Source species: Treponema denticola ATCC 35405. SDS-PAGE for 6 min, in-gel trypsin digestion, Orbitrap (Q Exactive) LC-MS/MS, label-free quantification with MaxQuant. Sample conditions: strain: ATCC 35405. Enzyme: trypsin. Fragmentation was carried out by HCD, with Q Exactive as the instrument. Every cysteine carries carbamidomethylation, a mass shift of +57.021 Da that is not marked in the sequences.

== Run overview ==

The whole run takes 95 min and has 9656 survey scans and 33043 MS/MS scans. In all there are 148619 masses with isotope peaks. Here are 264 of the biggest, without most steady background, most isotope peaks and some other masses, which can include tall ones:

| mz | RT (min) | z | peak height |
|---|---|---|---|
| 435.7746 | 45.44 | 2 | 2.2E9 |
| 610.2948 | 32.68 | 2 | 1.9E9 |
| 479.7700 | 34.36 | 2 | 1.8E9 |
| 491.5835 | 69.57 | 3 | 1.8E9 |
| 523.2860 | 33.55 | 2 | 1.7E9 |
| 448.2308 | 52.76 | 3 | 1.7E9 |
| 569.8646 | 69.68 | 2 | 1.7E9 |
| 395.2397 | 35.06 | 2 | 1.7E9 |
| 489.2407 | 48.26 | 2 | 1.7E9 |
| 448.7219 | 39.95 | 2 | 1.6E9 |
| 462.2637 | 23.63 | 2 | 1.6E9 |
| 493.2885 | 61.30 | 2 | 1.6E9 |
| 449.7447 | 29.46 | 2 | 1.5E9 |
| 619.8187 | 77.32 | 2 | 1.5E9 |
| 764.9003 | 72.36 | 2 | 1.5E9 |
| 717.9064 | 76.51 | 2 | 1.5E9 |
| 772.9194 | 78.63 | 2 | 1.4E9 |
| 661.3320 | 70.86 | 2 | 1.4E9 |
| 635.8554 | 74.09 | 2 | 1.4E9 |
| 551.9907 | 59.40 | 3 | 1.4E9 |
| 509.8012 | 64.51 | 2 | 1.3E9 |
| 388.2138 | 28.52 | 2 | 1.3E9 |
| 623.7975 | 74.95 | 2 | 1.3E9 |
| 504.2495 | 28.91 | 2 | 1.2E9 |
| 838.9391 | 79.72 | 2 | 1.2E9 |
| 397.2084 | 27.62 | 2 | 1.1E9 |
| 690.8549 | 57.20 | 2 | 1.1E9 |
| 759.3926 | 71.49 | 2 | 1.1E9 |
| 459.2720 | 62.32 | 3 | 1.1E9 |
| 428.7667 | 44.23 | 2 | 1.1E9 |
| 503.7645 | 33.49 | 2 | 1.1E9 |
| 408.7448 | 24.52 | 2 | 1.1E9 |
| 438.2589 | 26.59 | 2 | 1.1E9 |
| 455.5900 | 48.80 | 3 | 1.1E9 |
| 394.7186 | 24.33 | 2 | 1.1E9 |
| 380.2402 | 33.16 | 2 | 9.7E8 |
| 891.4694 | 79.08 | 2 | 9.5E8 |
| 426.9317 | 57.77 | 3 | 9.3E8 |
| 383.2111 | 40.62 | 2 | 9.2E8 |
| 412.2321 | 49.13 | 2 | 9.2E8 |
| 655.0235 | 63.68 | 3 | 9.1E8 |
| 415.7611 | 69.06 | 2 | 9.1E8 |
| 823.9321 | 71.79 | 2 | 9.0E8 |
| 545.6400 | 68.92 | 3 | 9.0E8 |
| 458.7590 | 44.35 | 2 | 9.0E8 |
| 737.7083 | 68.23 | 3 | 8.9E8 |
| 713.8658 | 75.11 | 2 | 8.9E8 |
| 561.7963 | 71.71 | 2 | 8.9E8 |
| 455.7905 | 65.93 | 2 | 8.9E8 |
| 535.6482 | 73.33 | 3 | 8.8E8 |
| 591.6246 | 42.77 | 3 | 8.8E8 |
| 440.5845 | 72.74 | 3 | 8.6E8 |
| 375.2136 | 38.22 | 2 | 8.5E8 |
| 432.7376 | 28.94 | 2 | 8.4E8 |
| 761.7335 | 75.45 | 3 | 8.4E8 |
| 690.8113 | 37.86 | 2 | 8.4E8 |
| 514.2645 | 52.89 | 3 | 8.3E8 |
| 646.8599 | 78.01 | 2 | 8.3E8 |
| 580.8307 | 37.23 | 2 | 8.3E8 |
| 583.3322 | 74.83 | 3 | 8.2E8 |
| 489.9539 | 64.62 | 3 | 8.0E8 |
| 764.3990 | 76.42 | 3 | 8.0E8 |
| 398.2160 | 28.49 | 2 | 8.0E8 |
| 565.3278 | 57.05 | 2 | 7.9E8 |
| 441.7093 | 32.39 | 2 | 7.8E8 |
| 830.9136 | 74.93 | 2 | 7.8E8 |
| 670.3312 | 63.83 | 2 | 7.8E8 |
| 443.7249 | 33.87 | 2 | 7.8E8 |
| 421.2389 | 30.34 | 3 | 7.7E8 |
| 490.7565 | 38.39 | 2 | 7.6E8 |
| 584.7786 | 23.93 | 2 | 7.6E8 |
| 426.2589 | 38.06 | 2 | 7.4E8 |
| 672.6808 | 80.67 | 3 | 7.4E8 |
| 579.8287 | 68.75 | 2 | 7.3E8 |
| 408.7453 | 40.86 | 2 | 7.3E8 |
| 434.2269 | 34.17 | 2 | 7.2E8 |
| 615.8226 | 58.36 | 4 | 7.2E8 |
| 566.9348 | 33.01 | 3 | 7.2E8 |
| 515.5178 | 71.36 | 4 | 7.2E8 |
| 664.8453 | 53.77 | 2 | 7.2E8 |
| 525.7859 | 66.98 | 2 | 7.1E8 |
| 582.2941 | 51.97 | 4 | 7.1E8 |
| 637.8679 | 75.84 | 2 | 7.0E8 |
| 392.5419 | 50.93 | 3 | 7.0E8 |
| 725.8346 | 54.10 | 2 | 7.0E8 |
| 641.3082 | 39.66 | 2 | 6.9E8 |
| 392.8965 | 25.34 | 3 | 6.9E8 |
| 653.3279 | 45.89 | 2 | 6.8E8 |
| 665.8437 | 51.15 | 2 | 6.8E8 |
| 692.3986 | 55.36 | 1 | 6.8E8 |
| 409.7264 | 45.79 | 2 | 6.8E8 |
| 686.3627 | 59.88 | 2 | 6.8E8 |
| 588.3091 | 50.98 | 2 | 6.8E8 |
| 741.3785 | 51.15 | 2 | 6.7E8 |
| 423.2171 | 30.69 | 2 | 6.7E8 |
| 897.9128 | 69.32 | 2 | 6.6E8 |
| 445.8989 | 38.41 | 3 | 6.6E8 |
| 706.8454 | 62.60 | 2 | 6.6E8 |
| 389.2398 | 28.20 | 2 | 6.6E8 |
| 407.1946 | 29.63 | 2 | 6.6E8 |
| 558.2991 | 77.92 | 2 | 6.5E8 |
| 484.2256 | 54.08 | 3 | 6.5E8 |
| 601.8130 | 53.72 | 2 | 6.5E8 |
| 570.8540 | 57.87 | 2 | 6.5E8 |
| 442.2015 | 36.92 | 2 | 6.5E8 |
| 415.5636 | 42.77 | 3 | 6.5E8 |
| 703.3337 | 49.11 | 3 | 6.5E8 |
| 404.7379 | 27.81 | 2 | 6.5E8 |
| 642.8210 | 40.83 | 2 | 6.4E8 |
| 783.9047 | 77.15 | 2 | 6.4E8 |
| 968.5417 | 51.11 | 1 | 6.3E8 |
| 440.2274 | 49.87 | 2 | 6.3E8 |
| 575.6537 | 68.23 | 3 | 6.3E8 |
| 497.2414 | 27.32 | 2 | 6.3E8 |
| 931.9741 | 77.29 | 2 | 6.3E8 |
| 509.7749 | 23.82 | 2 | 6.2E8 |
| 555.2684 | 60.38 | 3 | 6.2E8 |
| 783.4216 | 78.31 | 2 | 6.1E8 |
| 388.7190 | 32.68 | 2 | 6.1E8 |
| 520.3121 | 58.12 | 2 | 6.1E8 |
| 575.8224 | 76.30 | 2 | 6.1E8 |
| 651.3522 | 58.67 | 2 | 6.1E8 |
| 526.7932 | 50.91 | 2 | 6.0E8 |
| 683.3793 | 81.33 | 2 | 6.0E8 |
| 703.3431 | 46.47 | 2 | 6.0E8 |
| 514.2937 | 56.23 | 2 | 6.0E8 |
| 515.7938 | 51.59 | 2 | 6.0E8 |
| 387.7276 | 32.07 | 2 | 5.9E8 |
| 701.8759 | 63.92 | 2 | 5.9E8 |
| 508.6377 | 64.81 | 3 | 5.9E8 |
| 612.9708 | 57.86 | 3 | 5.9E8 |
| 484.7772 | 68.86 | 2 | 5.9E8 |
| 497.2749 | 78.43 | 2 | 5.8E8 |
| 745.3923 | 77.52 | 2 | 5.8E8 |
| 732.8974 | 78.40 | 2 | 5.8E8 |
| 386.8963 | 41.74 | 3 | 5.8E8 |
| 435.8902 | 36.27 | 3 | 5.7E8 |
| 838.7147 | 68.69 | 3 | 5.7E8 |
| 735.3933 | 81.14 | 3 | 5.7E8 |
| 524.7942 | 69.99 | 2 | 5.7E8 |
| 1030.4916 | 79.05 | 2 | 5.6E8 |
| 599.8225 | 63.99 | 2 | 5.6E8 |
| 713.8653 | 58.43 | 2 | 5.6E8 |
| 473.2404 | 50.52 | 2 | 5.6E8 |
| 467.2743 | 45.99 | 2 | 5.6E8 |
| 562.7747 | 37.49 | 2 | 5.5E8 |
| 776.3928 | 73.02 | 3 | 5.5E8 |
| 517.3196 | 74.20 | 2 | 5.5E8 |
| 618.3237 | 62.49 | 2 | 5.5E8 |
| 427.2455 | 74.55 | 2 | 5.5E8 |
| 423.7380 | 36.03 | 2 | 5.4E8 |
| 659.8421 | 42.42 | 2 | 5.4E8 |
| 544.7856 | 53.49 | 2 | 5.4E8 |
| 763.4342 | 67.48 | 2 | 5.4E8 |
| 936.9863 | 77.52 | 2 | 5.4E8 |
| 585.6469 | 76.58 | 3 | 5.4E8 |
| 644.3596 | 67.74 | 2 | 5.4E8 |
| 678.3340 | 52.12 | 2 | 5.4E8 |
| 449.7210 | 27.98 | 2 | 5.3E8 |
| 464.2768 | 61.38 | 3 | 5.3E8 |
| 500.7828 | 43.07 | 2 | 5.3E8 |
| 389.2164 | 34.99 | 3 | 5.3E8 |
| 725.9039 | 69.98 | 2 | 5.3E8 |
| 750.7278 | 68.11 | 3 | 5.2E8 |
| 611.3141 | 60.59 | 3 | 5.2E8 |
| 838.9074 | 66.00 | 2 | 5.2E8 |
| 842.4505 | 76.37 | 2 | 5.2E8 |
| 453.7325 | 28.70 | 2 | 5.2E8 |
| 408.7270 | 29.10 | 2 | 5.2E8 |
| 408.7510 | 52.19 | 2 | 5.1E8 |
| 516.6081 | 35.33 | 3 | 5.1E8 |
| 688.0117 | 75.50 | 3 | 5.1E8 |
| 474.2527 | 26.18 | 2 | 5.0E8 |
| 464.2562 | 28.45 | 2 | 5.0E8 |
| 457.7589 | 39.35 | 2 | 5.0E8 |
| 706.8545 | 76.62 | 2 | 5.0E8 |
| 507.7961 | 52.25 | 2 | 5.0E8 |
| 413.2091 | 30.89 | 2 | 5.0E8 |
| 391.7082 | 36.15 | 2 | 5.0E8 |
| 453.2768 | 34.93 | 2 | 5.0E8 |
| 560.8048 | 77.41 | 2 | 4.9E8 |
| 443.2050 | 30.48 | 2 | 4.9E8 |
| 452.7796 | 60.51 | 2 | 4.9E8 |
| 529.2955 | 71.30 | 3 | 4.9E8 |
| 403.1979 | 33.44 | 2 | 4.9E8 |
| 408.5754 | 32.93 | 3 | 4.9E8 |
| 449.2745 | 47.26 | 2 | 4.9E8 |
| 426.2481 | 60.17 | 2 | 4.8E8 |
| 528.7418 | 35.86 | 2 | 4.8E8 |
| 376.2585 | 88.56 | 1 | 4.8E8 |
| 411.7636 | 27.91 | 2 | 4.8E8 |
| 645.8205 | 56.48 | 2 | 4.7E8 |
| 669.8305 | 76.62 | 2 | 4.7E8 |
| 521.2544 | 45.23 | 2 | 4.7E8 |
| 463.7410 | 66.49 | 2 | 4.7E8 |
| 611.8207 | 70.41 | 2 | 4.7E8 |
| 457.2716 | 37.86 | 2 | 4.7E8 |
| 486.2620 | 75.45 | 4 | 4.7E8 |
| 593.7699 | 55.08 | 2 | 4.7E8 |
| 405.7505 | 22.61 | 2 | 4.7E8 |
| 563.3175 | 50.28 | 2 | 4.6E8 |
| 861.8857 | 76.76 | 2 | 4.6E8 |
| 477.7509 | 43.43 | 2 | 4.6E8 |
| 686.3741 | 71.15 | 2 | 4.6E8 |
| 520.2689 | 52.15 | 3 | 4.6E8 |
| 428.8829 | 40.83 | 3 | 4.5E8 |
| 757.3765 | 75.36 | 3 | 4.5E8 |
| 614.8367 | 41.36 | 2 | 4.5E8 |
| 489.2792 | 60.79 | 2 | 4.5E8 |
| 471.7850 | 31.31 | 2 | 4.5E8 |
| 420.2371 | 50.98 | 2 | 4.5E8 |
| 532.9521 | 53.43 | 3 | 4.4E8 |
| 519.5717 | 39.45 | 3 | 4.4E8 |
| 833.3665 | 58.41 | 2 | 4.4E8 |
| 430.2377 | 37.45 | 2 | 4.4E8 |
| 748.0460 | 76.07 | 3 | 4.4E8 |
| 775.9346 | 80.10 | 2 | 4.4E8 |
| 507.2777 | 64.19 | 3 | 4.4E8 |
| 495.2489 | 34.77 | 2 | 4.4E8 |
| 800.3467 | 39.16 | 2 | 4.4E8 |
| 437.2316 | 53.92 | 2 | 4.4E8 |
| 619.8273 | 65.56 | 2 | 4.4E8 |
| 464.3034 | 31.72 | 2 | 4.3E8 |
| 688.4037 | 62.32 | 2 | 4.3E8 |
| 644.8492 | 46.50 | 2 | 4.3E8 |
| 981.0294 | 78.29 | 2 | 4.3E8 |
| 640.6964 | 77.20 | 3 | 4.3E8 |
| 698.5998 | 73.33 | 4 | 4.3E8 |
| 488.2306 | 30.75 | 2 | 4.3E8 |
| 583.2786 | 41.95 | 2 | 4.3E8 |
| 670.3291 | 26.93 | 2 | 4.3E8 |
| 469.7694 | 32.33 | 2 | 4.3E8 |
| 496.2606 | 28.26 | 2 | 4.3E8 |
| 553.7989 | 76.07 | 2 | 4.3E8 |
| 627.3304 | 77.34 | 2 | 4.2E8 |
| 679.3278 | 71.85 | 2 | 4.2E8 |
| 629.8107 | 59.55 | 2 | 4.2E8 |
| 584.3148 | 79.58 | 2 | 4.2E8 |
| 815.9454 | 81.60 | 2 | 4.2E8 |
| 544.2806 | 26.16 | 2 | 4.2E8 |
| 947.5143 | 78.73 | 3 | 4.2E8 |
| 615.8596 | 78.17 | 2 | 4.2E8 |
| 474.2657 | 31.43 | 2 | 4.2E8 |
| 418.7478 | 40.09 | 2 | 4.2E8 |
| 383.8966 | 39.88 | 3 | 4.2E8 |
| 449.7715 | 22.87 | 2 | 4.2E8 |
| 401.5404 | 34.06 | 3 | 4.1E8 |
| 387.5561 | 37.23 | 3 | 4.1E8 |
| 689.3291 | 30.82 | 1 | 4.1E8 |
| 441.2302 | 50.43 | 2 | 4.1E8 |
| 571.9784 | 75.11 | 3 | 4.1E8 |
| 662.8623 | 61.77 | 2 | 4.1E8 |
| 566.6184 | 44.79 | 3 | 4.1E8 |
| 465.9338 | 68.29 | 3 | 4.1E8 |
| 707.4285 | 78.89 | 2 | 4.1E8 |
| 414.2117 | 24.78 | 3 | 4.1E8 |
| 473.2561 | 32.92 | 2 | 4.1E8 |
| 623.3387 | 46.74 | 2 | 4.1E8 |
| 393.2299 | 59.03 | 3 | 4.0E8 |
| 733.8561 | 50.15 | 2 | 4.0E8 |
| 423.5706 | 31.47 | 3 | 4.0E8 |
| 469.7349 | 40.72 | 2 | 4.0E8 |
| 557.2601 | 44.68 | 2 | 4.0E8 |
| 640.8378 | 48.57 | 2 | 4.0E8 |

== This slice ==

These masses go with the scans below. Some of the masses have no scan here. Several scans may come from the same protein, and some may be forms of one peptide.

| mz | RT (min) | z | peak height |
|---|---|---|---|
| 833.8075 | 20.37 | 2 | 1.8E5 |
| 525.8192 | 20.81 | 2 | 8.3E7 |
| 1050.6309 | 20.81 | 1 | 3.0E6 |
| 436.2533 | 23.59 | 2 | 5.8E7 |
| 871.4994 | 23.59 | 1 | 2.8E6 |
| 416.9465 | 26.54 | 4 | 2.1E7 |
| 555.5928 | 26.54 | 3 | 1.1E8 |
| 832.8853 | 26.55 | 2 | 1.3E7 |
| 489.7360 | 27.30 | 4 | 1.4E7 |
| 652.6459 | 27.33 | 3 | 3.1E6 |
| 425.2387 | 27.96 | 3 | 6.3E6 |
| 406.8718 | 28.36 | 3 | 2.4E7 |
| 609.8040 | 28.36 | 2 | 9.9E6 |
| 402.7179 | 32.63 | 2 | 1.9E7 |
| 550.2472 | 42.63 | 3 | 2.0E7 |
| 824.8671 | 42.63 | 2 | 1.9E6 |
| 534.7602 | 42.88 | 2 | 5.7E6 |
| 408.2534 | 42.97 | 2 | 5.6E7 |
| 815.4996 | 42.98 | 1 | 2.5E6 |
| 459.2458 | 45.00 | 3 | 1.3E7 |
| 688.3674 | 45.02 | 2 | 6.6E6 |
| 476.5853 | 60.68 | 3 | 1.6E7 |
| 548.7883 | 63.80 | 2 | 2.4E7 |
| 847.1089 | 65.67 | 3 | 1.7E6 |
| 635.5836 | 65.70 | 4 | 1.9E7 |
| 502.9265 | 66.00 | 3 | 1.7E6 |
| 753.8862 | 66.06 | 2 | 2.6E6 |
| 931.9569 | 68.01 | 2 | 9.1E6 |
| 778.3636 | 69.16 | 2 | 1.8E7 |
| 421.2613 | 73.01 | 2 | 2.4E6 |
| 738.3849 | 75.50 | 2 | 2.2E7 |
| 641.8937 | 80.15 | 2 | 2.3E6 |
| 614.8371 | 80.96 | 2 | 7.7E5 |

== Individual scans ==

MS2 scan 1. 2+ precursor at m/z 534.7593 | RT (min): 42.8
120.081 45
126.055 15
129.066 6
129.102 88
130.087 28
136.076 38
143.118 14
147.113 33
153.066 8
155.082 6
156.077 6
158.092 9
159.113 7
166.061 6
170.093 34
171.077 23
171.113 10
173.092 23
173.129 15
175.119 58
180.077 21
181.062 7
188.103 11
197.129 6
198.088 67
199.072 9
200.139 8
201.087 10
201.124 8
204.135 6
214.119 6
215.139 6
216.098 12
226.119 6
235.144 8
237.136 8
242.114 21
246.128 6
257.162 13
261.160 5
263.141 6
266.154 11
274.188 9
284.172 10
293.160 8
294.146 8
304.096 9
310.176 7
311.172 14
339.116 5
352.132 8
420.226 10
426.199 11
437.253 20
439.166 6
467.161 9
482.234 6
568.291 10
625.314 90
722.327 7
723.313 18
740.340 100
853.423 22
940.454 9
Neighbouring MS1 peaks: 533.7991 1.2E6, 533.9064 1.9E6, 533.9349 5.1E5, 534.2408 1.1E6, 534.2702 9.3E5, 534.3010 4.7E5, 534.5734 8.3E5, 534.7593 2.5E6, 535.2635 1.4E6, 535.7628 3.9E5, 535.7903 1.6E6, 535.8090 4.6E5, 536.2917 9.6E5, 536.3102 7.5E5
Call: QSIN(+0.98)GMYVR
Confidence: very high
Could also be: none
Source protein: Protein PyrBI (pyrBI, Q04595)
Ion assignments: 175.119 is y1 | 274.188 is y2 | 437.253 is y3 | 568.291 is y4 | 625.314 is y5 | 740.340 is y6 | 853.423 is y7 | 940.454 is y8 | 216.098 is b2 | 158.092 is y1-NH3 | 257.162 is y2-NH3 | 420.226 is y3-NH3 | 723.313 is y6-NH3 | 198.088 is b2-H2O | 199.072 is b2-NH3 | 311.172 is b3-H2O | 426.199 is b4-H2O | 188.103 is a2 | 173.129 is int(SI-CO) | 201.124 is int(SI) | 235.144 is int(YV-CO) | 263.141 is int(YV) | 304.096 is int(N(+0.98)GM) | 352.132 is int(GMY) | 467.161 is int(N(+0.98)GMY) | 136.076 is Imm-Y

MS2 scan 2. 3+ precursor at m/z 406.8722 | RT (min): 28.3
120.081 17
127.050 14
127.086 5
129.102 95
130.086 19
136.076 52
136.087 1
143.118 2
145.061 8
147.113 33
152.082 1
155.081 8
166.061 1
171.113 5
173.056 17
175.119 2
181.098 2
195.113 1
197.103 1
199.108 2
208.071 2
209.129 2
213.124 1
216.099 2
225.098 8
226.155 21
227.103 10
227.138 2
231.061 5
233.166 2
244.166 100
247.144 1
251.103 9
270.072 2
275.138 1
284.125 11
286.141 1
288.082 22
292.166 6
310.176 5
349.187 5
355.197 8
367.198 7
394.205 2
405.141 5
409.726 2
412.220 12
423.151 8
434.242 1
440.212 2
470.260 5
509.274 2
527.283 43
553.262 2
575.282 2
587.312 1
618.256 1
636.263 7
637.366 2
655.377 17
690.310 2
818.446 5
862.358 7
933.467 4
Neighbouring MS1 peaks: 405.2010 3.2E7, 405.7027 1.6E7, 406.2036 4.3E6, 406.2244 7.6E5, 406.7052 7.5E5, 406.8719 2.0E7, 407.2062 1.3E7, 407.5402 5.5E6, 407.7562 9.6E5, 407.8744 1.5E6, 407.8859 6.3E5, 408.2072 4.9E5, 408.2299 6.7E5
Call: IGDDYKGPEPK
Confidence: very high
Could also be: none
Source protein: Protein PyrBI (pyrBI, Q04595)
Ion assignments: 147.113 is y1 | 244.166 is y2 | 470.260 is y4 | 527.283 is y5 | 655.377 is y6 | 818.446 is y7 | 409.726 is y7(2+) | 933.467 is y8 | 553.262 is y10(2+) | 171.113 is b2 | 286.141 is b3 | 129.102 is y1-H2O | 130.086 is y1-NH3 | 226.155 is y2-H2O | 227.138 is y2-NH3 | 355.197 is y3-H2O | 509.274 is y5-H2O | 637.366 is y6-H2O | 143.118 is a2 | 127.086 is int(GP-CO) | 145.061 is int(GD-CO) | 155.081 is int(GP) | 173.056 is int(GD) | 199.108 is int(PE-CO) | 227.103 is int(PE) | 231.061 is int(DD) | 284.125 is int(GPE) | 288.082 is int(GDD) | 292.166 is int(YK) | 349.187 is int(YKG) | 412.220 is int(KGPE) | 136.076 is Imm-Y

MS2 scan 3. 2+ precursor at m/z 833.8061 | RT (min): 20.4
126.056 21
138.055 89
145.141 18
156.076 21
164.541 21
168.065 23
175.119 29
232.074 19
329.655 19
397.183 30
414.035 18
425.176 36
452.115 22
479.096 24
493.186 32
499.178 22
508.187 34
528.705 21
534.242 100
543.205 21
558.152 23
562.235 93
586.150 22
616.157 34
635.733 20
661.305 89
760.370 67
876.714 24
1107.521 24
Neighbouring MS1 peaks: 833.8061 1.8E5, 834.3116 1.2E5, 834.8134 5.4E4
Call: not identified

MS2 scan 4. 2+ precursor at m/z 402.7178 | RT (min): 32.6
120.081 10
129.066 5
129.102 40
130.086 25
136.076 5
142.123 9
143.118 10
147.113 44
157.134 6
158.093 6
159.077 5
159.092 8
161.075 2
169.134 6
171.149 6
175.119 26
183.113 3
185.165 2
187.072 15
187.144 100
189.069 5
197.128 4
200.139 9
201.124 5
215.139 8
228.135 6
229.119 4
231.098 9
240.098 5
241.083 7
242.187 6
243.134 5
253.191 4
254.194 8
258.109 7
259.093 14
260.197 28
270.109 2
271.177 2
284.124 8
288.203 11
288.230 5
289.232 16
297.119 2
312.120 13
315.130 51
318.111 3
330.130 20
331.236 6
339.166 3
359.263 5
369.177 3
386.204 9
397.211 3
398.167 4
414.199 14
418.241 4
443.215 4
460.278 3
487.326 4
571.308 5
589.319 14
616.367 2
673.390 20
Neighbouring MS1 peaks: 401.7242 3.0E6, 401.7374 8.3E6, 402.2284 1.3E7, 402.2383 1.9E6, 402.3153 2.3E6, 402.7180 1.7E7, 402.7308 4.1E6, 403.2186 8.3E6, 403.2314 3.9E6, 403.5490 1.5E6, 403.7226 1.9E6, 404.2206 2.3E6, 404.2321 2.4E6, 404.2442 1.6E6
Call: MGEQVLK
Confidence: very high
Could also be: none
Source protein: Protein PyrBI (pyrBI, Q04595)
Ion assignments: 147.113 is y1 | 260.197 is y2 | 359.263 is y3 | 487.326 is y4 | 616.367 is y5 | 673.390 is y6 | 189.069 is b2 | 318.111 is b3 | 129.102 is y1-H2O | 130.086 is y1-NH3 | 242.187 is y2-H2O | 161.075 is a2

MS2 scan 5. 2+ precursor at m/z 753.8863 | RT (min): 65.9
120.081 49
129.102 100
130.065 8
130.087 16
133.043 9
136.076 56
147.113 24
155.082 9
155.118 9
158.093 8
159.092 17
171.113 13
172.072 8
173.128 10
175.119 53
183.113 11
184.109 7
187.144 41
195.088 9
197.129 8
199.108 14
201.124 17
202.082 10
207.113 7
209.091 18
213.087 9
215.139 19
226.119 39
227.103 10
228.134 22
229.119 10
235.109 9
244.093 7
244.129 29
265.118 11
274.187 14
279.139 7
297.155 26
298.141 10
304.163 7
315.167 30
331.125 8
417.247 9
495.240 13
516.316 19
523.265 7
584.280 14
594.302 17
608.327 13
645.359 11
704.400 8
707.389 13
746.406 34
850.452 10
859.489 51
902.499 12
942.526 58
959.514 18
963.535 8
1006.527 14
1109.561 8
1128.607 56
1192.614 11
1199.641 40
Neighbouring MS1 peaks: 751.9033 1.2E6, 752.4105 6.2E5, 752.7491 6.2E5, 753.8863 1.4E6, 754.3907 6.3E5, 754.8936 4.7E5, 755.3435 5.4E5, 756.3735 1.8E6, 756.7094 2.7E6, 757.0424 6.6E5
Call: DKAWM(+15.99)LTEVIER
Confidence: very high
Could also be: none
Source protein: Small ribosomal subunit protein uS17 (rpsQ, Q73PM3)
Ion assignments: 175.119 is y1 | 304.163 is y2 | 417.247 is y3 | 516.316 is y4 | 645.359 is y5 | 746.406 is y6 | 859.489 is y7 | 1006.527 is y8 | 1192.614 is y9 | 244.129 is b2 | 315.167 is b3 | 158.093 is y1-NH3 | 942.526 is y8-CH4SO | 1128.607 is y9-CH4SO | 1199.641 is y10-CH4SO | 226.119 is b2-H2O | 227.103 is b2-NH3 | 297.155 is b3-H2O | 298.141 is b3-NH3 | 584.280 is b5-CH4SO | 159.092 is Imm-W

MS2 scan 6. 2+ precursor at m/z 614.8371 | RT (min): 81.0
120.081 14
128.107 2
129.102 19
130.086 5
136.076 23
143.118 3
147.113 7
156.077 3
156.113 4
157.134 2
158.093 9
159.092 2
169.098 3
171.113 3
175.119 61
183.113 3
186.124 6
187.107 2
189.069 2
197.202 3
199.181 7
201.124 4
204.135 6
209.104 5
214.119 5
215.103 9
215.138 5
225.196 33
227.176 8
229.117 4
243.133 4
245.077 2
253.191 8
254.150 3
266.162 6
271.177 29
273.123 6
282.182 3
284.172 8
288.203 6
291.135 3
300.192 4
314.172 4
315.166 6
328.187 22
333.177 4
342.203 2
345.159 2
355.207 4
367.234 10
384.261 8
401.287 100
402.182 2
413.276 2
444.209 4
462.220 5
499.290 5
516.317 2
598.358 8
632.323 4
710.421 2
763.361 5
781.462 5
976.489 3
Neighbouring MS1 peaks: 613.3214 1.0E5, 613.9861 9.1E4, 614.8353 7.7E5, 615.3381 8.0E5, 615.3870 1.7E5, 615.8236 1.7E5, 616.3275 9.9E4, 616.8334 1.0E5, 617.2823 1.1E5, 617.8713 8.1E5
Call: (+26.02)-IINVMGLEEGK
Confidence: high
Could also be: none
Source protein: Protein PyrBI (pyrBI, Q04595)
Ion assignments: 147.113 is y1 | 204.135 is y2 | 333.177 is y3 | 462.220 is y4 | 632.323 is y6 | 763.361 is y7 | 253.191 is b2 | 367.234 is b3 | 129.102 is y1-H2O | 130.086 is y1-NH3 | 186.124 is y2-H2O | 187.107 is y2-NH3 | 315.166 is y3-H2O | 444.209 is y4-H2O | 225.196 is a2

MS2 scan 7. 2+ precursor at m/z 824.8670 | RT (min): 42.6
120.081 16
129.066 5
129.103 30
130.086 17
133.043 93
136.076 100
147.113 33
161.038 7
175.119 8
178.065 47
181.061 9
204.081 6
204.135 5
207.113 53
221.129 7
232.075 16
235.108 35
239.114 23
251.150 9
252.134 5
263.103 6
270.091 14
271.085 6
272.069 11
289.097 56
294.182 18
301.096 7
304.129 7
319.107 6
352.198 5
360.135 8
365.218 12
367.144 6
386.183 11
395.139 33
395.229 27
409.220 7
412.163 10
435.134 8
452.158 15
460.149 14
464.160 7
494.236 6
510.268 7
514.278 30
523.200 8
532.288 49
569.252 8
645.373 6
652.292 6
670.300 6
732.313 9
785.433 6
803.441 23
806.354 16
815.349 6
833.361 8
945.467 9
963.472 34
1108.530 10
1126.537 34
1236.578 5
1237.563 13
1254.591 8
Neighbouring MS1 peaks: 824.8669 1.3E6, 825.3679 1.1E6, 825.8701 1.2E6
Call: YACQYCGTIHTFK
Confidence: very high
Could also be: none
Source protein: Protein PyrBI (pyrBI, Q04595)
Ion assignments: 147.113 is y1 | 294.182 is y2 | 395.229 is y3 | 532.288 is y4 | 645.373 is y5 | 803.441 is y7 | 963.472 is y8 | 1126.537 is y9 | 1254.591 is y10 | 235.108 is b2 | 395.139 is b3 | 523.200 is b4 | 129.103 is y1-H2O | 130.086 is y1-NH3 | 514.278 is y4-H2O | 785.433 is y7-H2O | 945.467 is y8-H2O | 1108.530 is y9-H2O | 1236.578 is y10-H2O | 1237.563 is y10-NH3 | 207.113 is a2 | 367.144 is a3 | 204.081 is int(AC-CO) | 232.075 is int(AC) | 239.114 is int(HT) | 251.150 is int(IH) | 289.097 is int(CQ) | 301.096 is int(CGT-H2O) | 319.107 is int(CGT) | 352.198 is int(TIH) | 360.135 is int(ACQ) | 386.183 is int(HTF) | 409.220 is int(GTIH) | 452.158 is int(CQY) | 120.081 is Imm-F | 133.043 is Imm-C(cam) | 136.076 is Imm-Y

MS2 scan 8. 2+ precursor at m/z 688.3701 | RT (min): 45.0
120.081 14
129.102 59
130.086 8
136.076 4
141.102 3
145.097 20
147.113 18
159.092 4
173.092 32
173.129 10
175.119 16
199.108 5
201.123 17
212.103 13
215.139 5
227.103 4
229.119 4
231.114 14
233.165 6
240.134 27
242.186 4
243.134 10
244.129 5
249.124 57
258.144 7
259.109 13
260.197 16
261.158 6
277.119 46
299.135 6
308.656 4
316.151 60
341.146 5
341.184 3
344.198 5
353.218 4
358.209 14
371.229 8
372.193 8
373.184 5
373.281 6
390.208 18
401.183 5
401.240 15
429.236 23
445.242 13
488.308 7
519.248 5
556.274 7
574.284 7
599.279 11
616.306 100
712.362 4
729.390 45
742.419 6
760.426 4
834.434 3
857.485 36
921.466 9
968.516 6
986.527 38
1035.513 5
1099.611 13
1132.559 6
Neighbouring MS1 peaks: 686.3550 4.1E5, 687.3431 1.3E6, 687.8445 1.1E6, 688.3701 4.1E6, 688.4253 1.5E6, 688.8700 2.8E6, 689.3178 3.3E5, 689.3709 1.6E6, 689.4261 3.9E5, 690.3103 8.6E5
Call: EFIEKLPENTR
Confidence: high
Could also be: none
Source protein: Protein PyrBI (pyrBI, Q04595)
Ion assignments: 175.119 is y1 | 616.306 is y5 | 308.656 is y5(2+) | 729.390 is y6 | 1099.611 is y9 | 277.119 is b2 | 390.208 is b3 | 519.248 is b4 | 760.426 is b6 | 857.485 is b7 | 986.527 is b8 | 373.184 is y3-NH3 | 599.279 is y5-NH3 | 712.362 is y6-NH3 | 259.109 is b2-H2O | 372.193 is b3-H2O | 742.419 is b6-H2O | 968.516 is b8-H2O | 249.124 is a2 | 199.108 is int(PE-CO) | 215.139 is int(IE-CO) | 227.103 is int(PE) | 240.134 is int(EK-H2O) | 242.186 is int(KL) | 243.134 is int(IE) | 258.144 is int(EK) | 341.146 is int(PEN) | 353.218 is int(IEK-H2O) | 371.229 is int(IEK) | 120.081 is Imm-F
Likely co-fragmented peptide: TAAPNSFIESPNK, 2+, precursor 688.35. Ions: 147.113 is y1 | 173.092 is b2 | 244.129 is b3 | 261.158 is y2 | 341.184 is b4 | 358.209 is y3 | 445.242 is y4 | 574.284 is y5 | 834.434 is y7 | 921.466 is y8 | 1035.513 is y9 | 1132.559 is y10

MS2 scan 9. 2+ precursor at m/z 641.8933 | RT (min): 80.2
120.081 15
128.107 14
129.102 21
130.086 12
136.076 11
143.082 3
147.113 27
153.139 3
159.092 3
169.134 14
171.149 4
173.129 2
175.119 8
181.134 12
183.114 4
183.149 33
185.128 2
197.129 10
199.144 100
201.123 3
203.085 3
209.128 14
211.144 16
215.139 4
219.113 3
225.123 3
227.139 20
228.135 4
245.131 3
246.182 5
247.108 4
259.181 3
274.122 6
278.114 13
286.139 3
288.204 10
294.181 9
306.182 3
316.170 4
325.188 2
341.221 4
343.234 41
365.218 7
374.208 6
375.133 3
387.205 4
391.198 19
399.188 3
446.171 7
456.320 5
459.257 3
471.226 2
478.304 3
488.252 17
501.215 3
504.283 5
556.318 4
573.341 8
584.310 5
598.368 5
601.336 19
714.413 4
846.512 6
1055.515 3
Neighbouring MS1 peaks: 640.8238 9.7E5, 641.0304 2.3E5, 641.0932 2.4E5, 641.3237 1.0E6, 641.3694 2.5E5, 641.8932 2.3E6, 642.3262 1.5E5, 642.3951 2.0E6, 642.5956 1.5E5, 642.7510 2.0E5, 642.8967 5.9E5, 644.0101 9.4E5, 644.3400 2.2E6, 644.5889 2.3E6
Call: no confident match

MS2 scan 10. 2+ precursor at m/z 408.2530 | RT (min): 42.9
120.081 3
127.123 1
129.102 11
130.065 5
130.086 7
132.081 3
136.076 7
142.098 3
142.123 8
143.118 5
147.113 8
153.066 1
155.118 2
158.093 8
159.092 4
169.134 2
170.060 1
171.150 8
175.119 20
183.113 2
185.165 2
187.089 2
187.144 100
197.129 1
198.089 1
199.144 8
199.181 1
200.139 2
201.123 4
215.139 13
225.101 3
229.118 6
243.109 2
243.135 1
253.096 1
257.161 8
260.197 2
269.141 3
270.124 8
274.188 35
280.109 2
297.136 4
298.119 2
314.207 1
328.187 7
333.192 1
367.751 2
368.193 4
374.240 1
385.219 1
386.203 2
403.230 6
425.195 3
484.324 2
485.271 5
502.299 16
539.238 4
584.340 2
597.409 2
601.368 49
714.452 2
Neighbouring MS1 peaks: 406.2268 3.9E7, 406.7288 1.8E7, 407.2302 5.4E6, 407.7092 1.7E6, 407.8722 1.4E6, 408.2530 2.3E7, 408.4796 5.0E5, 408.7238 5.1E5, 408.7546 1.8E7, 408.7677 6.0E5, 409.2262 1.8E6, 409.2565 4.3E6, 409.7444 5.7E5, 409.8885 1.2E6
Call: TIVVEVR
Confidence: very high
Could also be: none
Source protein: Small ribosomal subunit protein uS17 (rpsQ, Q73PM3)
Ion assignments: 175.119 is y1 | 274.188 is y2 | 403.230 is y3 | 502.299 is y4 | 601.368 is y5 | 714.452 is y6 | 215.139 is b2 | 314.207 is b3 | 158.093 is y1-NH3 | 257.161 is y2-NH3 | 385.219 is y3-H2O | 386.203 is y3-NH3 | 485.271 is y4-NH3 | 584.340 is y5-NH3 | 197.129 is b2-H2O | 187.144 is a2 | 171.150 is int(VV-CO) | 199.144 is int(VV) | 201.123 is int(VE-CO) | 229.118 is int(VE) | 328.187 is int(VVE)

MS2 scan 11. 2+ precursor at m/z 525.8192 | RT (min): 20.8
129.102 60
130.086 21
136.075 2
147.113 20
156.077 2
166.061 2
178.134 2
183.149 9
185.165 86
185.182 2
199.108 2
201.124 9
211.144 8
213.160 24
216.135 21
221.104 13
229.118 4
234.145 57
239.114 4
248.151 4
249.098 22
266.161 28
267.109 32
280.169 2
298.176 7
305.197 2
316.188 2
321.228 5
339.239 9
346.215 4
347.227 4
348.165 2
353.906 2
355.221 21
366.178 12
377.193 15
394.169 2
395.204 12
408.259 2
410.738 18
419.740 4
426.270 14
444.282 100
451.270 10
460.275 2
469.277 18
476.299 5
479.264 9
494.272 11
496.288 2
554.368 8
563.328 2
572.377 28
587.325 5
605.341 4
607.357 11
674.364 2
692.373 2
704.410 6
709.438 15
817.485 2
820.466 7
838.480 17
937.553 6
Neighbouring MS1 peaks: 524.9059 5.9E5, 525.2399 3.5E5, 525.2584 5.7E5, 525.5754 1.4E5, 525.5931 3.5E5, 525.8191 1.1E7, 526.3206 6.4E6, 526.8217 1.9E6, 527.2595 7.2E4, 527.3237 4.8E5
Call: IVEHKPISK
Confidence: very high
Could also be: none
Source protein: Small ribosomal subunit protein uS17 (rpsQ, Q73PM3)
Ion assignments: 147.113 is y1 | 234.145 is y2 | 347.227 is y3 | 444.282 is y4 | 572.377 is y5 | 709.438 is y6 | 355.221 is y6(2+) | 838.480 is y7 | 419.740 is y7(2+) | 937.553 is y8 | 469.277 is y8(2+) | 213.160 is b2 | 479.264 is b4 | 607.357 is b5 | 704.410 is b6 | 129.102 is y1-H2O | 130.086 is y1-NH3 | 216.135 is y2-H2O | 426.270 is y4-H2O | 554.368 is y5-H2O | 346.215 is y6-H2O(2+) | 820.466 is y7-H2O | 410.738 is y7-H2O(2+) | 460.275 is y8-H2O(2+) | 185.165 is a2 | 451.270 is a4 | 183.149 is int(PI-CO) | 201.124 is int(IS) | 211.144 is int(PI) | 229.118 is int(VE) | 239.114 is int(EH-CO) | 249.098 is int(EH-H2O) | 266.161 is int(HK) | 267.109 is int(EH) | 298.176 is int(PIS) | 339.239 is int(KPI) | 348.165 is int(VEH-H2O) | 366.178 is int(VEH) | 377.193 is int(EHK-H2O) | 395.204 is int(EHK) | 476.299 is int(HKPI) | 494.272 is int(VEHK)

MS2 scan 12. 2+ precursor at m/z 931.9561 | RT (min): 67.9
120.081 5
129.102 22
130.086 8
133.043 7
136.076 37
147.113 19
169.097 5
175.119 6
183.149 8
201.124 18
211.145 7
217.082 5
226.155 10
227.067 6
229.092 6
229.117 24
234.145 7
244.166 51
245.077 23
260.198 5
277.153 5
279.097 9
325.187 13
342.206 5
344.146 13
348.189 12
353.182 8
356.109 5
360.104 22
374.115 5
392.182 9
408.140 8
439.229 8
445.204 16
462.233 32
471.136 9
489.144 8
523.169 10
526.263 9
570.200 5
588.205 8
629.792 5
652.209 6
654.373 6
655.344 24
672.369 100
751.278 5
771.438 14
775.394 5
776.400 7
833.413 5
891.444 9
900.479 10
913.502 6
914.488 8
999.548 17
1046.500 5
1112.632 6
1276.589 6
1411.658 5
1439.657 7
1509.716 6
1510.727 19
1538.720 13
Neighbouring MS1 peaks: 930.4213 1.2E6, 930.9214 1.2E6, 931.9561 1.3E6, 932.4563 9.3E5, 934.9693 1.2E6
Call: VEDEDYIVEVPINNSK
Confidence: very high
Could also be: none
Source protein: Protein PyrBI (pyrBI, Q04595)
Ion assignments: 147.113 is y1 | 234.145 is y2 | 348.189 is y3 | 462.233 is y4 | 672.369 is y6 | 771.438 is y7 | 900.479 is y8 | 999.548 is y9 | 1112.632 is y10 | 229.117 is b2 | 344.146 is b3 | 751.278 is b6 | 129.102 is y1-H2O | 130.086 is y1-NH3 | 445.204 is y4-NH3 | 655.344 is y6-NH3 | 570.200 is b5-H2O | 201.124 is a2 | 183.149 is int(PI-CO) | 211.145 is int(PI) | 217.082 is int(ED-CO) | 227.067 is int(ED-H2O) | 229.092 is int(NN) | 245.077 is int(ED) | 277.153 is int(YI) | 279.097 is int(DY) | 325.187 is int(PIN) | 360.104 is int(DED) | 392.182 is int(DYI) | 408.140 is int(EDY) | 439.229 is int(PINN) | 489.144 is int(EDED) | 523.169 is int(DEDY) | 526.263 is int(PINNS) | 136.076 is Imm-Y

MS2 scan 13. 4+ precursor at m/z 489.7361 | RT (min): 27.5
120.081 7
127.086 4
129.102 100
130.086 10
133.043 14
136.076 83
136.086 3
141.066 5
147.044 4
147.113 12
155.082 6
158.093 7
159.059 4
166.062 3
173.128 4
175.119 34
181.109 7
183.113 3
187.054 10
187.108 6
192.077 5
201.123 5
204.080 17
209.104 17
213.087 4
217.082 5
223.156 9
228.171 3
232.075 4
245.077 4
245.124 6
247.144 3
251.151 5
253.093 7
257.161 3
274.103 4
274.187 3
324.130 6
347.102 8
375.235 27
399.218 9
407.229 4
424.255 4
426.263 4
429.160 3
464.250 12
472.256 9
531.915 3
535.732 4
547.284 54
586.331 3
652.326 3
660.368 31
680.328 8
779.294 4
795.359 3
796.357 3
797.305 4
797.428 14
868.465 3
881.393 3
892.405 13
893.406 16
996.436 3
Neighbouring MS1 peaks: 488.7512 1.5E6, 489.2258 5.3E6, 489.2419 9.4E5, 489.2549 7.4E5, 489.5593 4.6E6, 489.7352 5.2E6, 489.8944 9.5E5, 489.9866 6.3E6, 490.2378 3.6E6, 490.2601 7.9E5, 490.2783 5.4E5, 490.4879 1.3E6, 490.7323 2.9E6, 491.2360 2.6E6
Call: YKAHDEENTAHIGDTVR
Confidence: very high
Could also be: none
Source protein: Small ribosomal subunit protein uS17 (rpsQ, Q73PM3)
Ion assignments: 175.119 is y1 | 274.187 is y2 | 375.235 is y3 | 547.284 is y5 | 660.368 is y6 | 797.428 is y7 | 399.218 is y7(2+) | 868.465 is y8 | 531.915 is y14(3+) | 158.093 is y1-NH3 | 257.161 is y2-NH3 | 472.256 is y4-H2O | 535.732 is b9-H2O(2+) | 173.128 is int(TV-CO) | 181.109 is int(AH-CO) | 183.113 is int(TV-H2O) | 201.123 is int(TV) | 209.104 is int(AH) | 217.082 is int(DT) | 223.156 is int(HI-CO) | 245.077 is int(DE) | 251.151 is int(HI) | 253.093 is int(HD) | 274.103 is int(GDT) | 324.130 is int(AHD) | 136.076 is Imm-Y
Likely co-fragmented peptide: CADVKPDTDGPYK, 3+, precursor 489.23. Ions: 147.113 is y1 | 232.075 is b2 | 347.102 is b3 | 407.229 is y3 | 464.250 is y4 | 680.328 is y6 | 892.405 is y8

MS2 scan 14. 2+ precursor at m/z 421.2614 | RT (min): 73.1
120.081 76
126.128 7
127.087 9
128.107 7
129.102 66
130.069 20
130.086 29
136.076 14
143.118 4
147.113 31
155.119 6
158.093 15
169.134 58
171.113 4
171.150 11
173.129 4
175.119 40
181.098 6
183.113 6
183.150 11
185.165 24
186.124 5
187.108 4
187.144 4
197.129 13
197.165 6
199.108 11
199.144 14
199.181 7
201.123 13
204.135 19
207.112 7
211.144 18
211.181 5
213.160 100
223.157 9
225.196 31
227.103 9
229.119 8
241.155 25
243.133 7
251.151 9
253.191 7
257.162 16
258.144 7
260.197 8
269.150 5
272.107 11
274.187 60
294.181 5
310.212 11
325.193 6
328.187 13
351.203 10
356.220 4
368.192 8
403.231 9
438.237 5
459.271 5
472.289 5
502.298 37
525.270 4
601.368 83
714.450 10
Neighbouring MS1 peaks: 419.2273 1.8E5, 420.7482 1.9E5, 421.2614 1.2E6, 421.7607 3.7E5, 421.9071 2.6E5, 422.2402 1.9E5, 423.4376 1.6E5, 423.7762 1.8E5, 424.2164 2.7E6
Compared with scan 10, the neutral mass is about 26.02 Da heavier. Recurring here: scan 10's y1, y2, y3, y4, y5 and y6. Moved by the same mass: that scan's b2 to 241.155.
Call: (+26.02)-TIVVEVR
Confidence: high
Could also be: none
Source protein: Small ribosomal subunit protein uS17 (rpsQ, Q73PM3)
Ion assignments: 175.119 is y1 | 274.187 is y2 | 403.231 is y3 | 502.298 is y4 | 601.368 is y5 | 714.450 is y6 | 241.155 is b2 | 158.093 is y1-NH3 | 257.162 is y2-NH3 | 213.160 is a2 | 328.187 is int(VVE)

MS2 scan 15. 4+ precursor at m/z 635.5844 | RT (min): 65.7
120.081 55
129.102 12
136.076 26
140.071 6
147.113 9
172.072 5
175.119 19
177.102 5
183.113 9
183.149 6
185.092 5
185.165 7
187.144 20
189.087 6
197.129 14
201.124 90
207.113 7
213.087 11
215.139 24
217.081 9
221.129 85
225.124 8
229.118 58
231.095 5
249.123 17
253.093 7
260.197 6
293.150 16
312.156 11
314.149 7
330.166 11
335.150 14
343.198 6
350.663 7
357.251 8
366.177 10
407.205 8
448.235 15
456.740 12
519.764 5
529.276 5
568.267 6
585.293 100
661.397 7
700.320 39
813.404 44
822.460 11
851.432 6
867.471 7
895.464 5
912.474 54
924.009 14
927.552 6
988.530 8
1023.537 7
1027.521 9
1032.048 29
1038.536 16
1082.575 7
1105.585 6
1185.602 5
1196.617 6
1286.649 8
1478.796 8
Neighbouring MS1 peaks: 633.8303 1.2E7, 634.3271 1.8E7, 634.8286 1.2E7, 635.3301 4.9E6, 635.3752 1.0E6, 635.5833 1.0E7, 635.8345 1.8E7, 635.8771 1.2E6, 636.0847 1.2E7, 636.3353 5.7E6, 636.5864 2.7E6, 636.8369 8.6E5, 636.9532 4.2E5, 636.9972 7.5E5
Call: VETFSEGVRPIQNGIVIDHICR
Confidence: very high
Could also be: none
Source protein: Protein PyrBI (pyrBI, Q04595)
Ion assignments: 175.119 is y1 | 335.150 is y2 | 448.235 is y3 | 585.293 is y4 | 293.150 is y4(2+) | 700.320 is y5 | 350.663 is y5(2+) | 813.404 is y6 | 407.205 is y6(2+) | 912.474 is y7 | 456.740 is y7(2+) | 1082.575 is y9 | 1196.617 is y10 | 924.009 is y16(2+) | 988.530 is y17(2+) | 1032.048 is y18(2+) | 1105.585 is y19(2+) | 229.118 is b2 | 330.166 is b3 | 568.267 is y4-NH3 | 1023.537 is y18-NH3(2+) | 312.156 is b3-H2O | 201.124 is a2 | 172.072 is int(NG) | 189.087 is int(SE-CO) | 217.081 is int(SE) | 221.129 is int(TF-CO) | 249.123 is int(TF) | 253.093 is int(DH) | 366.177 is int(IDH) | 120.081 is Imm-F

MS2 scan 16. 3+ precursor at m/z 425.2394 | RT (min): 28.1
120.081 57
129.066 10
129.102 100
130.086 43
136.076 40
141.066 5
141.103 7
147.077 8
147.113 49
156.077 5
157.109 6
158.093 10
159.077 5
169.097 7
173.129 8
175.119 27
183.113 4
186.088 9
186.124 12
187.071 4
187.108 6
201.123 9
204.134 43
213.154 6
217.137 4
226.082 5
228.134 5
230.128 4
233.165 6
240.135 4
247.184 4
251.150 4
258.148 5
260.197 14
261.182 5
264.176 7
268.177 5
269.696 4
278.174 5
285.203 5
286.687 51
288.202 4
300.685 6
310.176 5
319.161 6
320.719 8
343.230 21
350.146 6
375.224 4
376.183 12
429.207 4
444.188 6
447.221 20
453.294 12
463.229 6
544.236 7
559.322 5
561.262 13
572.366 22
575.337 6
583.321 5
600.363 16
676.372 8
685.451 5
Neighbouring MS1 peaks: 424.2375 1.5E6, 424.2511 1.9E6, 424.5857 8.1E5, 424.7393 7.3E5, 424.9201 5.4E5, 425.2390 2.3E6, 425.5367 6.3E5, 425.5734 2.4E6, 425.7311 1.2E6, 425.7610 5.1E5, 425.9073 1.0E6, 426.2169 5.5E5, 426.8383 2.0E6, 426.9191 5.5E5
Call: RKPAFINAGDGK
Confidence: very high
Could also be: none
Source protein: Protein PyrBI (pyrBI, Q04595)
Ion assignments: 147.113 is y1 | 204.134 is y2 | 319.161 is y3 | 376.183 is y4 | 447.221 is y5 | 561.262 is y6 | 285.203 is b2 | 453.294 is b4 | 600.363 is b5 | 300.685 is b5(2+) | 129.102 is y1-H2O | 130.086 is y1-NH3 | 186.124 is y2-H2O | 187.108 is y2-NH3 | 429.207 is y5-H2O | 544.236 is y6-NH3 | 268.177 is b2-NH3 | 572.366 is a5 | 120.081 is Imm-F

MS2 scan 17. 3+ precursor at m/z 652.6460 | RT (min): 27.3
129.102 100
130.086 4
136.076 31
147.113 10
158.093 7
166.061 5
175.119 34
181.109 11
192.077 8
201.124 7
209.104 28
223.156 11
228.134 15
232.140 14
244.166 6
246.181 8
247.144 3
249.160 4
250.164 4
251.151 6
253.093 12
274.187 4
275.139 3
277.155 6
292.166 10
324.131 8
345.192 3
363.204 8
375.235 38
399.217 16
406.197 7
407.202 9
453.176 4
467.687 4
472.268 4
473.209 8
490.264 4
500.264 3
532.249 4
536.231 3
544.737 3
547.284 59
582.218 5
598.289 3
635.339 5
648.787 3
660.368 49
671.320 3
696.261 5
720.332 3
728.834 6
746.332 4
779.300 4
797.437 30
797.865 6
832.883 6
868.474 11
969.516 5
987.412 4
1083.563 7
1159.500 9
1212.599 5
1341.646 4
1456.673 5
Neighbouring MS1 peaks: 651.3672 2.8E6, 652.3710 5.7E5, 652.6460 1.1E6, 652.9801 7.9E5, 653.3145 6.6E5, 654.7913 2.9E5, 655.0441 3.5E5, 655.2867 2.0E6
The same neutral mass as scan 13, in a different charge state and at about the same time. The peaks in common include that scan's y1, y2, y3, y5, y6, y7, y7(2+) and y8.
Call: YKAHDEENTAHIGDTVR
Confidence: very high
Could also be: none
Source protein: Small ribosomal subunit protein uS17 (rpsQ, Q73PM3)
Ion assignments: 175.119 is y1 | 274.187 is y2 | 375.235 is y3 | 490.264 is y4 | 547.284 is y5 | 660.368 is y6 | 797.437 is y7 | 399.217 is y7(2+) | 868.474 is y8 | 969.516 is y9 | 1083.563 is y10 | 1212.599 is y11 | 1341.646 is y12 | 671.320 is y12(2+) | 1456.673 is y13 | 728.834 is y13(2+) | 832.883 is y15(2+) | 292.166 is b2 | 363.204 is b3 | 500.264 is b4 | 987.412 is b8 | 544.737 is b9(2+) | 1159.500 is b10 | 648.787 is b11(2+) | 158.093 is y1-NH3 | 598.289 is y11-NH3(2+) | 720.332 is y13-NH3(2+) | 275.139 is b2-NH3 | 345.192 is b3-H2O | 536.231 is b9-NH3(2+) | 472.268 is a4 | 181.109 is int(AH-CO) | 201.124 is int(TV) | 209.104 is int(AH) | 223.156 is int(HI-CO) | 251.151 is int(HI) | 253.093 is int(HD) | 324.131 is int(AHD) | 453.176 is int(AHDE) | 136.076 is Imm-Y

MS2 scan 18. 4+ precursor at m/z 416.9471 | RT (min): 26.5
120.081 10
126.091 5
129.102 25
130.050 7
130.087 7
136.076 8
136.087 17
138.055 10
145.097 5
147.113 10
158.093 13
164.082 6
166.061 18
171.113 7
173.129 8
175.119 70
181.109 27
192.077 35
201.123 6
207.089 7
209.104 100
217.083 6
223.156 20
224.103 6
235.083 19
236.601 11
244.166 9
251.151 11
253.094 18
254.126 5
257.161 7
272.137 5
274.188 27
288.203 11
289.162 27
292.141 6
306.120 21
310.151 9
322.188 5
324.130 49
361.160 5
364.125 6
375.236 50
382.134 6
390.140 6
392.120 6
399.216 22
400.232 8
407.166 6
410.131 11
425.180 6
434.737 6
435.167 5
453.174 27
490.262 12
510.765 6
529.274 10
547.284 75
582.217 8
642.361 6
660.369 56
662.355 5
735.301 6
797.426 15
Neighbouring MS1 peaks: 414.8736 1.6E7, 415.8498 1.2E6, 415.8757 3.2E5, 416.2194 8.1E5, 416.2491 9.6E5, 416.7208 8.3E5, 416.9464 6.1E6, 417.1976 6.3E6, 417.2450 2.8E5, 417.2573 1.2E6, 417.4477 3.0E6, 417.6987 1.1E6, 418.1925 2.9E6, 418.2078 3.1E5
Against scan 13, the neutral mass is about 291.16 Da lighter. Recurring here: scan 13's y1, y2, y3, y5, y6, y7 and y7(2+).
Call: AHDEENTAHIGDTVR
Confidence: very high
Could also be: none
Source protein: Small ribosomal subunit protein uS17 (rpsQ, Q73PM3)
Ion assignments: 175.119 is y1 | 274.188 is y2 | 375.236 is y3 | 490.262 is y4 | 547.284 is y5 | 660.369 is y6 | 797.426 is y7 | 399.216 is y7(2+) | 434.737 is y8(2+) | 209.104 is b2 | 324.130 is b3 | 453.174 is b4 | 582.217 is b5 | 158.093 is y1-NH3 | 257.161 is y2-NH3 | 529.274 is y5-H2O | 642.361 is y6-H2O | 306.120 is b3-H2O | 435.167 is b4-H2O | 181.109 is a2 | 425.180 is a4 | 171.113 is int(IG) | 173.129 is int(TV-CO) | 201.123 is int(TV) | 217.083 is int(DT) | 223.156 is int(HI-CO) | 251.151 is int(HI) | 253.094 is int(HD) | 292.141 is int(TAH-H2O) | 310.151 is int(TAH) | 322.188 is int(AHI) | 364.125 is int(HDE-H2O) | 382.134 is int(HDE)

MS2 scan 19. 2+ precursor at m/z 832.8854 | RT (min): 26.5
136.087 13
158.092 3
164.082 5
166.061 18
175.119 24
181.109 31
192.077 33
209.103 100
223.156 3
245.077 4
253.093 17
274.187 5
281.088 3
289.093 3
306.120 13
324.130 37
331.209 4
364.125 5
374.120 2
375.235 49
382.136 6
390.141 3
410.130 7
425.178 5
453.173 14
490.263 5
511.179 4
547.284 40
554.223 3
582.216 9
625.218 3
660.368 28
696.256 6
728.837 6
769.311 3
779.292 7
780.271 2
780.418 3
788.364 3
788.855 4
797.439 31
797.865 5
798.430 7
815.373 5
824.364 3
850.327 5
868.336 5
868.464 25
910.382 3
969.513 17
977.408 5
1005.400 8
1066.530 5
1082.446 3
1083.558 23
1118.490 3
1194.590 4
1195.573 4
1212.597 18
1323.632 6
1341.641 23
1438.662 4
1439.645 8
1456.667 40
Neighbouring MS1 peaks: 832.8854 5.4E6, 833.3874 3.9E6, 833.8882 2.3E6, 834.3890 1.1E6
The same neutral mass as scan 18, in a different charge state and at about the same time. The peaks in common include that scan's b4, b5, y1, y2, y3, y4, y5 and y6.
Call: AHDEENTAHIGDTVR
Confidence: very high
Could also be: none
Source protein: Small ribosomal subunit protein uS17 (rpsQ, Q73PM3)
Ion assignments: 175.119 is y1 | 274.187 is y2 | 375.235 is y3 | 490.263 is y4 | 547.284 is y5 | 660.368 is y6 | 868.464 is y8 | 969.513 is y9 | 1083.558 is y10 | 1212.597 is y11 | 1341.641 is y12 | 1456.667 is y13 | 728.837 is y13(2+) | 209.103 is b2 | 324.130 is b3 | 453.173 is b4 | 582.216 is b5 | 696.256 is b6 | 868.336 is b8 | 1005.400 is b9 | 1118.490 is b10 | 158.092 is y1-NH3 | 1066.530 is y10-NH3 | 1194.590 is y11-H2O | 1195.573 is y11-NH3 | 1323.632 is y12-H2O | 1438.662 is y13-H2O | 1439.645 is y13-NH3 | 788.364 is y14-H2O(2+) | 788.855 is y14-NH3(2+) | 306.120 is b3-H2O | 779.292 is b7-H2O | 850.327 is b8-H2O | 181.109 is a2 | 425.178 is a4 | 554.223 is a5 | 977.408 is a9 | 245.077 is int(DE) | 253.093 is int(HD) | 364.125 is int(HDE-H2O) | 374.120 is int(DEE) | 382.136 is int(HDE) | 511.179 is int(HDEE)

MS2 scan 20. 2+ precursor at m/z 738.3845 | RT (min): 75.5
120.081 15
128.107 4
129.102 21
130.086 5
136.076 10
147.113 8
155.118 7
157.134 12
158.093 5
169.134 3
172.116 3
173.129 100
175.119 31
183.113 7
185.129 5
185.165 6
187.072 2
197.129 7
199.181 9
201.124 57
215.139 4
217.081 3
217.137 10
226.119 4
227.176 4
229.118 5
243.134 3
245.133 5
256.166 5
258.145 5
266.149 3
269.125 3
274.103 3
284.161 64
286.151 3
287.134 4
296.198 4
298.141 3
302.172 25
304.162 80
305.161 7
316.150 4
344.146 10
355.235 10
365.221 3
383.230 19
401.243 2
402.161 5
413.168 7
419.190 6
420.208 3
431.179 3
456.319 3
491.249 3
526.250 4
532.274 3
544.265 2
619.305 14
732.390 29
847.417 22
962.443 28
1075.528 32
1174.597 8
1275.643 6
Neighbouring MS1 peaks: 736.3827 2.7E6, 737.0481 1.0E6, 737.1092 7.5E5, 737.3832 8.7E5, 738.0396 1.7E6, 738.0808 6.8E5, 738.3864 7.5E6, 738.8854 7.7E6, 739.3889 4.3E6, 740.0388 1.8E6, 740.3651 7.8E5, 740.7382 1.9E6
Call: SLTVIDDLSIDER
Confidence: very high
Could also be: none
Source protein: Protein PyrBI (pyrBI, Q04595)
Ion assignments: 175.119 is y1 | 304.162 is y2 | 419.190 is y3 | 532.274 is y4 | 619.305 is y5 | 732.390 is y6 | 847.417 is y7 | 962.443 is y8 | 1075.528 is y9 | 1174.597 is y10 | 1275.643 is y11 | 201.124 is b2 | 302.172 is b3 | 401.243 is b4 | 158.093 is y1-NH3 | 286.151 is y2-H2O | 287.134 is y2-NH3 | 402.161 is y3-NH3 | 183.113 is b2-H2O | 284.161 is b3-H2O | 383.230 is b4-H2O | 173.129 is a2 | 197.129 is int(LT-H2O) | 215.139 is int(LT) | 229.118 is int(ID) | 298.141 is int(DLS-H2O) | 316.150 is int(DLS) | 344.146 is int(IDD) | 431.179 is int(DDLS)

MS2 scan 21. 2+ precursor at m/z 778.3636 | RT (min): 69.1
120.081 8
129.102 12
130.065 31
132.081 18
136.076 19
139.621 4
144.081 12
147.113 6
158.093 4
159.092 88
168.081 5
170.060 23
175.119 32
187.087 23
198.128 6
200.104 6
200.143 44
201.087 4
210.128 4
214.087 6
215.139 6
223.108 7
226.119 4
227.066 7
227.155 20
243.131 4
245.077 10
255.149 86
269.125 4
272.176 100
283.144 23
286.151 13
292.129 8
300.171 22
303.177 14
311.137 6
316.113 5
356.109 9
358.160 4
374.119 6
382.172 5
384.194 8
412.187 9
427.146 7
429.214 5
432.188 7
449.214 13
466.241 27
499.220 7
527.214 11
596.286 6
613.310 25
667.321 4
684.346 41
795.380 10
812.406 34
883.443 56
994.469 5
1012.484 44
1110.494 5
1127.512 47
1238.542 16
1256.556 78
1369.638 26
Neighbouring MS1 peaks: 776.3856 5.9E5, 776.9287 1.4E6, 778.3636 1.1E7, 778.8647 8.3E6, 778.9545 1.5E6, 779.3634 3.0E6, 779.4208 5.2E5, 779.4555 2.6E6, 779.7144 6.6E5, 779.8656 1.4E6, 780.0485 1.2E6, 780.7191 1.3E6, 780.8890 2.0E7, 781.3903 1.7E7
Call: WLEDEAQAFYQR
Confidence: very high
Could also be: none
Source protein: Protein PyrBI (pyrBI, Q04595)
Ion assignments: 175.119 is y1 | 303.177 is y2 | 466.241 is y3 | 613.310 is y4 | 684.346 is y5 | 812.406 is y6 | 883.443 is y7 | 1012.484 is y8 | 1127.512 is y9 | 1256.556 is y10 | 1369.638 is y11 | 300.171 is b2 | 429.214 is b3 | 158.093 is y1-NH3 | 286.151 is y2-NH3 | 449.214 is y3-NH3 | 596.286 is y4-NH3 | 667.321 is y5-NH3 | 795.380 is y6-NH3 | 994.469 is y8-H2O | 1110.494 is y9-NH3 | 1238.542 is y10-H2O | 272.176 is a2 | 200.104 is int(AQ) | 201.087 is int(EA) | 227.066 is int(ED-H2O) | 245.077 is int(ED) | 283.144 is int(FY-CO) | 292.129 is int(YQ) | 311.137 is int(FY) | 316.113 is int(DEA) | 356.109 is int(EDE-H2O) | 358.160 is int(LED) | 374.119 is int(EDE) | 120.081 is Imm-F | 136.076 is Imm-Y | 159.092 is Imm-W

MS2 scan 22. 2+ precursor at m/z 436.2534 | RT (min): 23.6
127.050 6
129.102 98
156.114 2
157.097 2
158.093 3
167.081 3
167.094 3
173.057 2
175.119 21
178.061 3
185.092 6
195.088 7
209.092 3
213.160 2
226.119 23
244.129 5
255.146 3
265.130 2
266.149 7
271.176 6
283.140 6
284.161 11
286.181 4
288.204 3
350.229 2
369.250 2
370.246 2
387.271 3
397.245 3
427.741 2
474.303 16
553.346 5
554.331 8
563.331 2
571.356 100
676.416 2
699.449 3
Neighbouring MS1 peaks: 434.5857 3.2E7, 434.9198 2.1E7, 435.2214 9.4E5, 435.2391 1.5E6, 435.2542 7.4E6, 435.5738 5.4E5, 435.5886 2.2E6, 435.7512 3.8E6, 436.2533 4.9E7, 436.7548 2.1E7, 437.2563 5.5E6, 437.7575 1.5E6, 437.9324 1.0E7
Call: GDKPSVIR
Confidence: very high
Could also be: none
Source protein: Protein PyrBI (pyrBI, Q04595)
Ion assignments: 175.119 is y1 | 288.204 is y2 | 387.271 is y3 | 474.303 is y4 | 571.356 is y5 | 286.181 is y5(2+) | 699.449 is y6 | 350.229 is y6(2+) | 173.057 is b2 | 158.093 is y1-NH3 | 271.176 is y2-NH3 | 370.246 is y3-NH3 | 553.346 is y5-H2O | 554.331 is y5-NH3 | 283.140 is b3-H2O | 427.741 is p-NH3(2+) | 157.097 is int(PS-CO) | 167.081 is int(PS-H2O) | 185.092 is int(PS) | 213.160 is int(VI) | 244.129 is int(DK) | 266.149 is int(PSV-H2O) | 284.161 is int(PSV) | 397.245 is int(PSVI)

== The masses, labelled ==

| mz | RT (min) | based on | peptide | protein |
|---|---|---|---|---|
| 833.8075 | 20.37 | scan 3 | no label | - |
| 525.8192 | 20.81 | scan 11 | IVEHKPISK | rpsQ |
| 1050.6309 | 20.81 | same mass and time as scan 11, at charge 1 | IVEHKPISK | rpsQ |
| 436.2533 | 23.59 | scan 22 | GDKPSVIR | pyrBI |
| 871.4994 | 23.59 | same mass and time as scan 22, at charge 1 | GDKPSVIR | pyrBI |
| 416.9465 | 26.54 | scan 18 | AHDEENTAHIGDTVR | rpsQ |
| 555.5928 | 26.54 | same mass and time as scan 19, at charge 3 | AHDEENTAHIGDTVR | rpsQ |
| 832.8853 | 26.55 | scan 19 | AHDEENTAHIGDTVR | rpsQ |
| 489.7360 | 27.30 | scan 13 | YKAHDEENTAHIGDTVR | rpsQ |
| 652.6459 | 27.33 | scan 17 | YKAHDEENTAHIGDTVR | rpsQ |
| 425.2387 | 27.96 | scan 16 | RKPAFINAGDGK | pyrBI |
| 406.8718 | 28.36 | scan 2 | IGDDYKGPEPK | pyrBI |
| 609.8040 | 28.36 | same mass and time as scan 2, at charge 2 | IGDDYKGPEPK | pyrBI |
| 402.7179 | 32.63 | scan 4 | MGEQVLK | pyrBI |
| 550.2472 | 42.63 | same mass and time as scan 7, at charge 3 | YACQYCGTIHTFK | pyrBI |
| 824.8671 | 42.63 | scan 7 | YACQYCGTIHTFK | pyrBI |
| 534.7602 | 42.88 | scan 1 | QSIN(+0.98)GMYVR | pyrBI |
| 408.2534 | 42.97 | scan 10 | TIVVEVR | rpsQ |
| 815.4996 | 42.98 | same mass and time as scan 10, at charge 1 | TIVVEVR | rpsQ |
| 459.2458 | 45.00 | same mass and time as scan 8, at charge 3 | EFIEKLPENTR | pyrBI |
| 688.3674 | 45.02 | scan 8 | EFIEKLPENTR | pyrBI |
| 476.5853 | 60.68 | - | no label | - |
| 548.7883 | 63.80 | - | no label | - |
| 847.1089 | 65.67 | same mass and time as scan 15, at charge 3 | VETFSEGVRPIQNGIVIDHICR | pyrBI |
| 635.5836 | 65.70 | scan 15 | VETFSEGVRPIQNGIVIDHICR | pyrBI |
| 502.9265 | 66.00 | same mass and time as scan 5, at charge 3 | DKAWM(+15.99)LTEVIER | rpsQ |
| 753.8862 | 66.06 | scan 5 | DKAWM(+15.99)LTEVIER | rpsQ |
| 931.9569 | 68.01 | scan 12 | VEDEDYIVEVPINNSK | pyrBI |
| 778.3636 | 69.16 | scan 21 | WLEDEAQAFYQR | pyrBI |
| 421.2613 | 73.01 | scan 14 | (+26.02)-TIVVEVR | rpsQ |
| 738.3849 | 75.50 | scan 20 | SLTVIDDLSIDER | pyrBI |
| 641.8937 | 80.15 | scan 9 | no label | - |
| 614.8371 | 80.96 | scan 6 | (+26.02)-IINVMGLEEGK | pyrBI |

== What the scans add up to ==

- Scans 1, 2, 4, 6, 7, 8, 12, 15, 16, 20, 21 and 22: 12 peptides of Protein PyrBI (pyrBI, Q04595). These scans cover residues 9-21, 124-135, 140-151, 259-265, 279-289, 318-326, 337-347, 352-367, 371-400, 406-416 and 515-527 of its 535 residues.
- Scans 5, 10, 11, 13, 14, 17, 18 and 19: 5 peptides of Small ribosomal subunit protein uS17 (rpsQ, Q73PM3). These scans cover residues 27-33 and 51-88 of its 90 residues.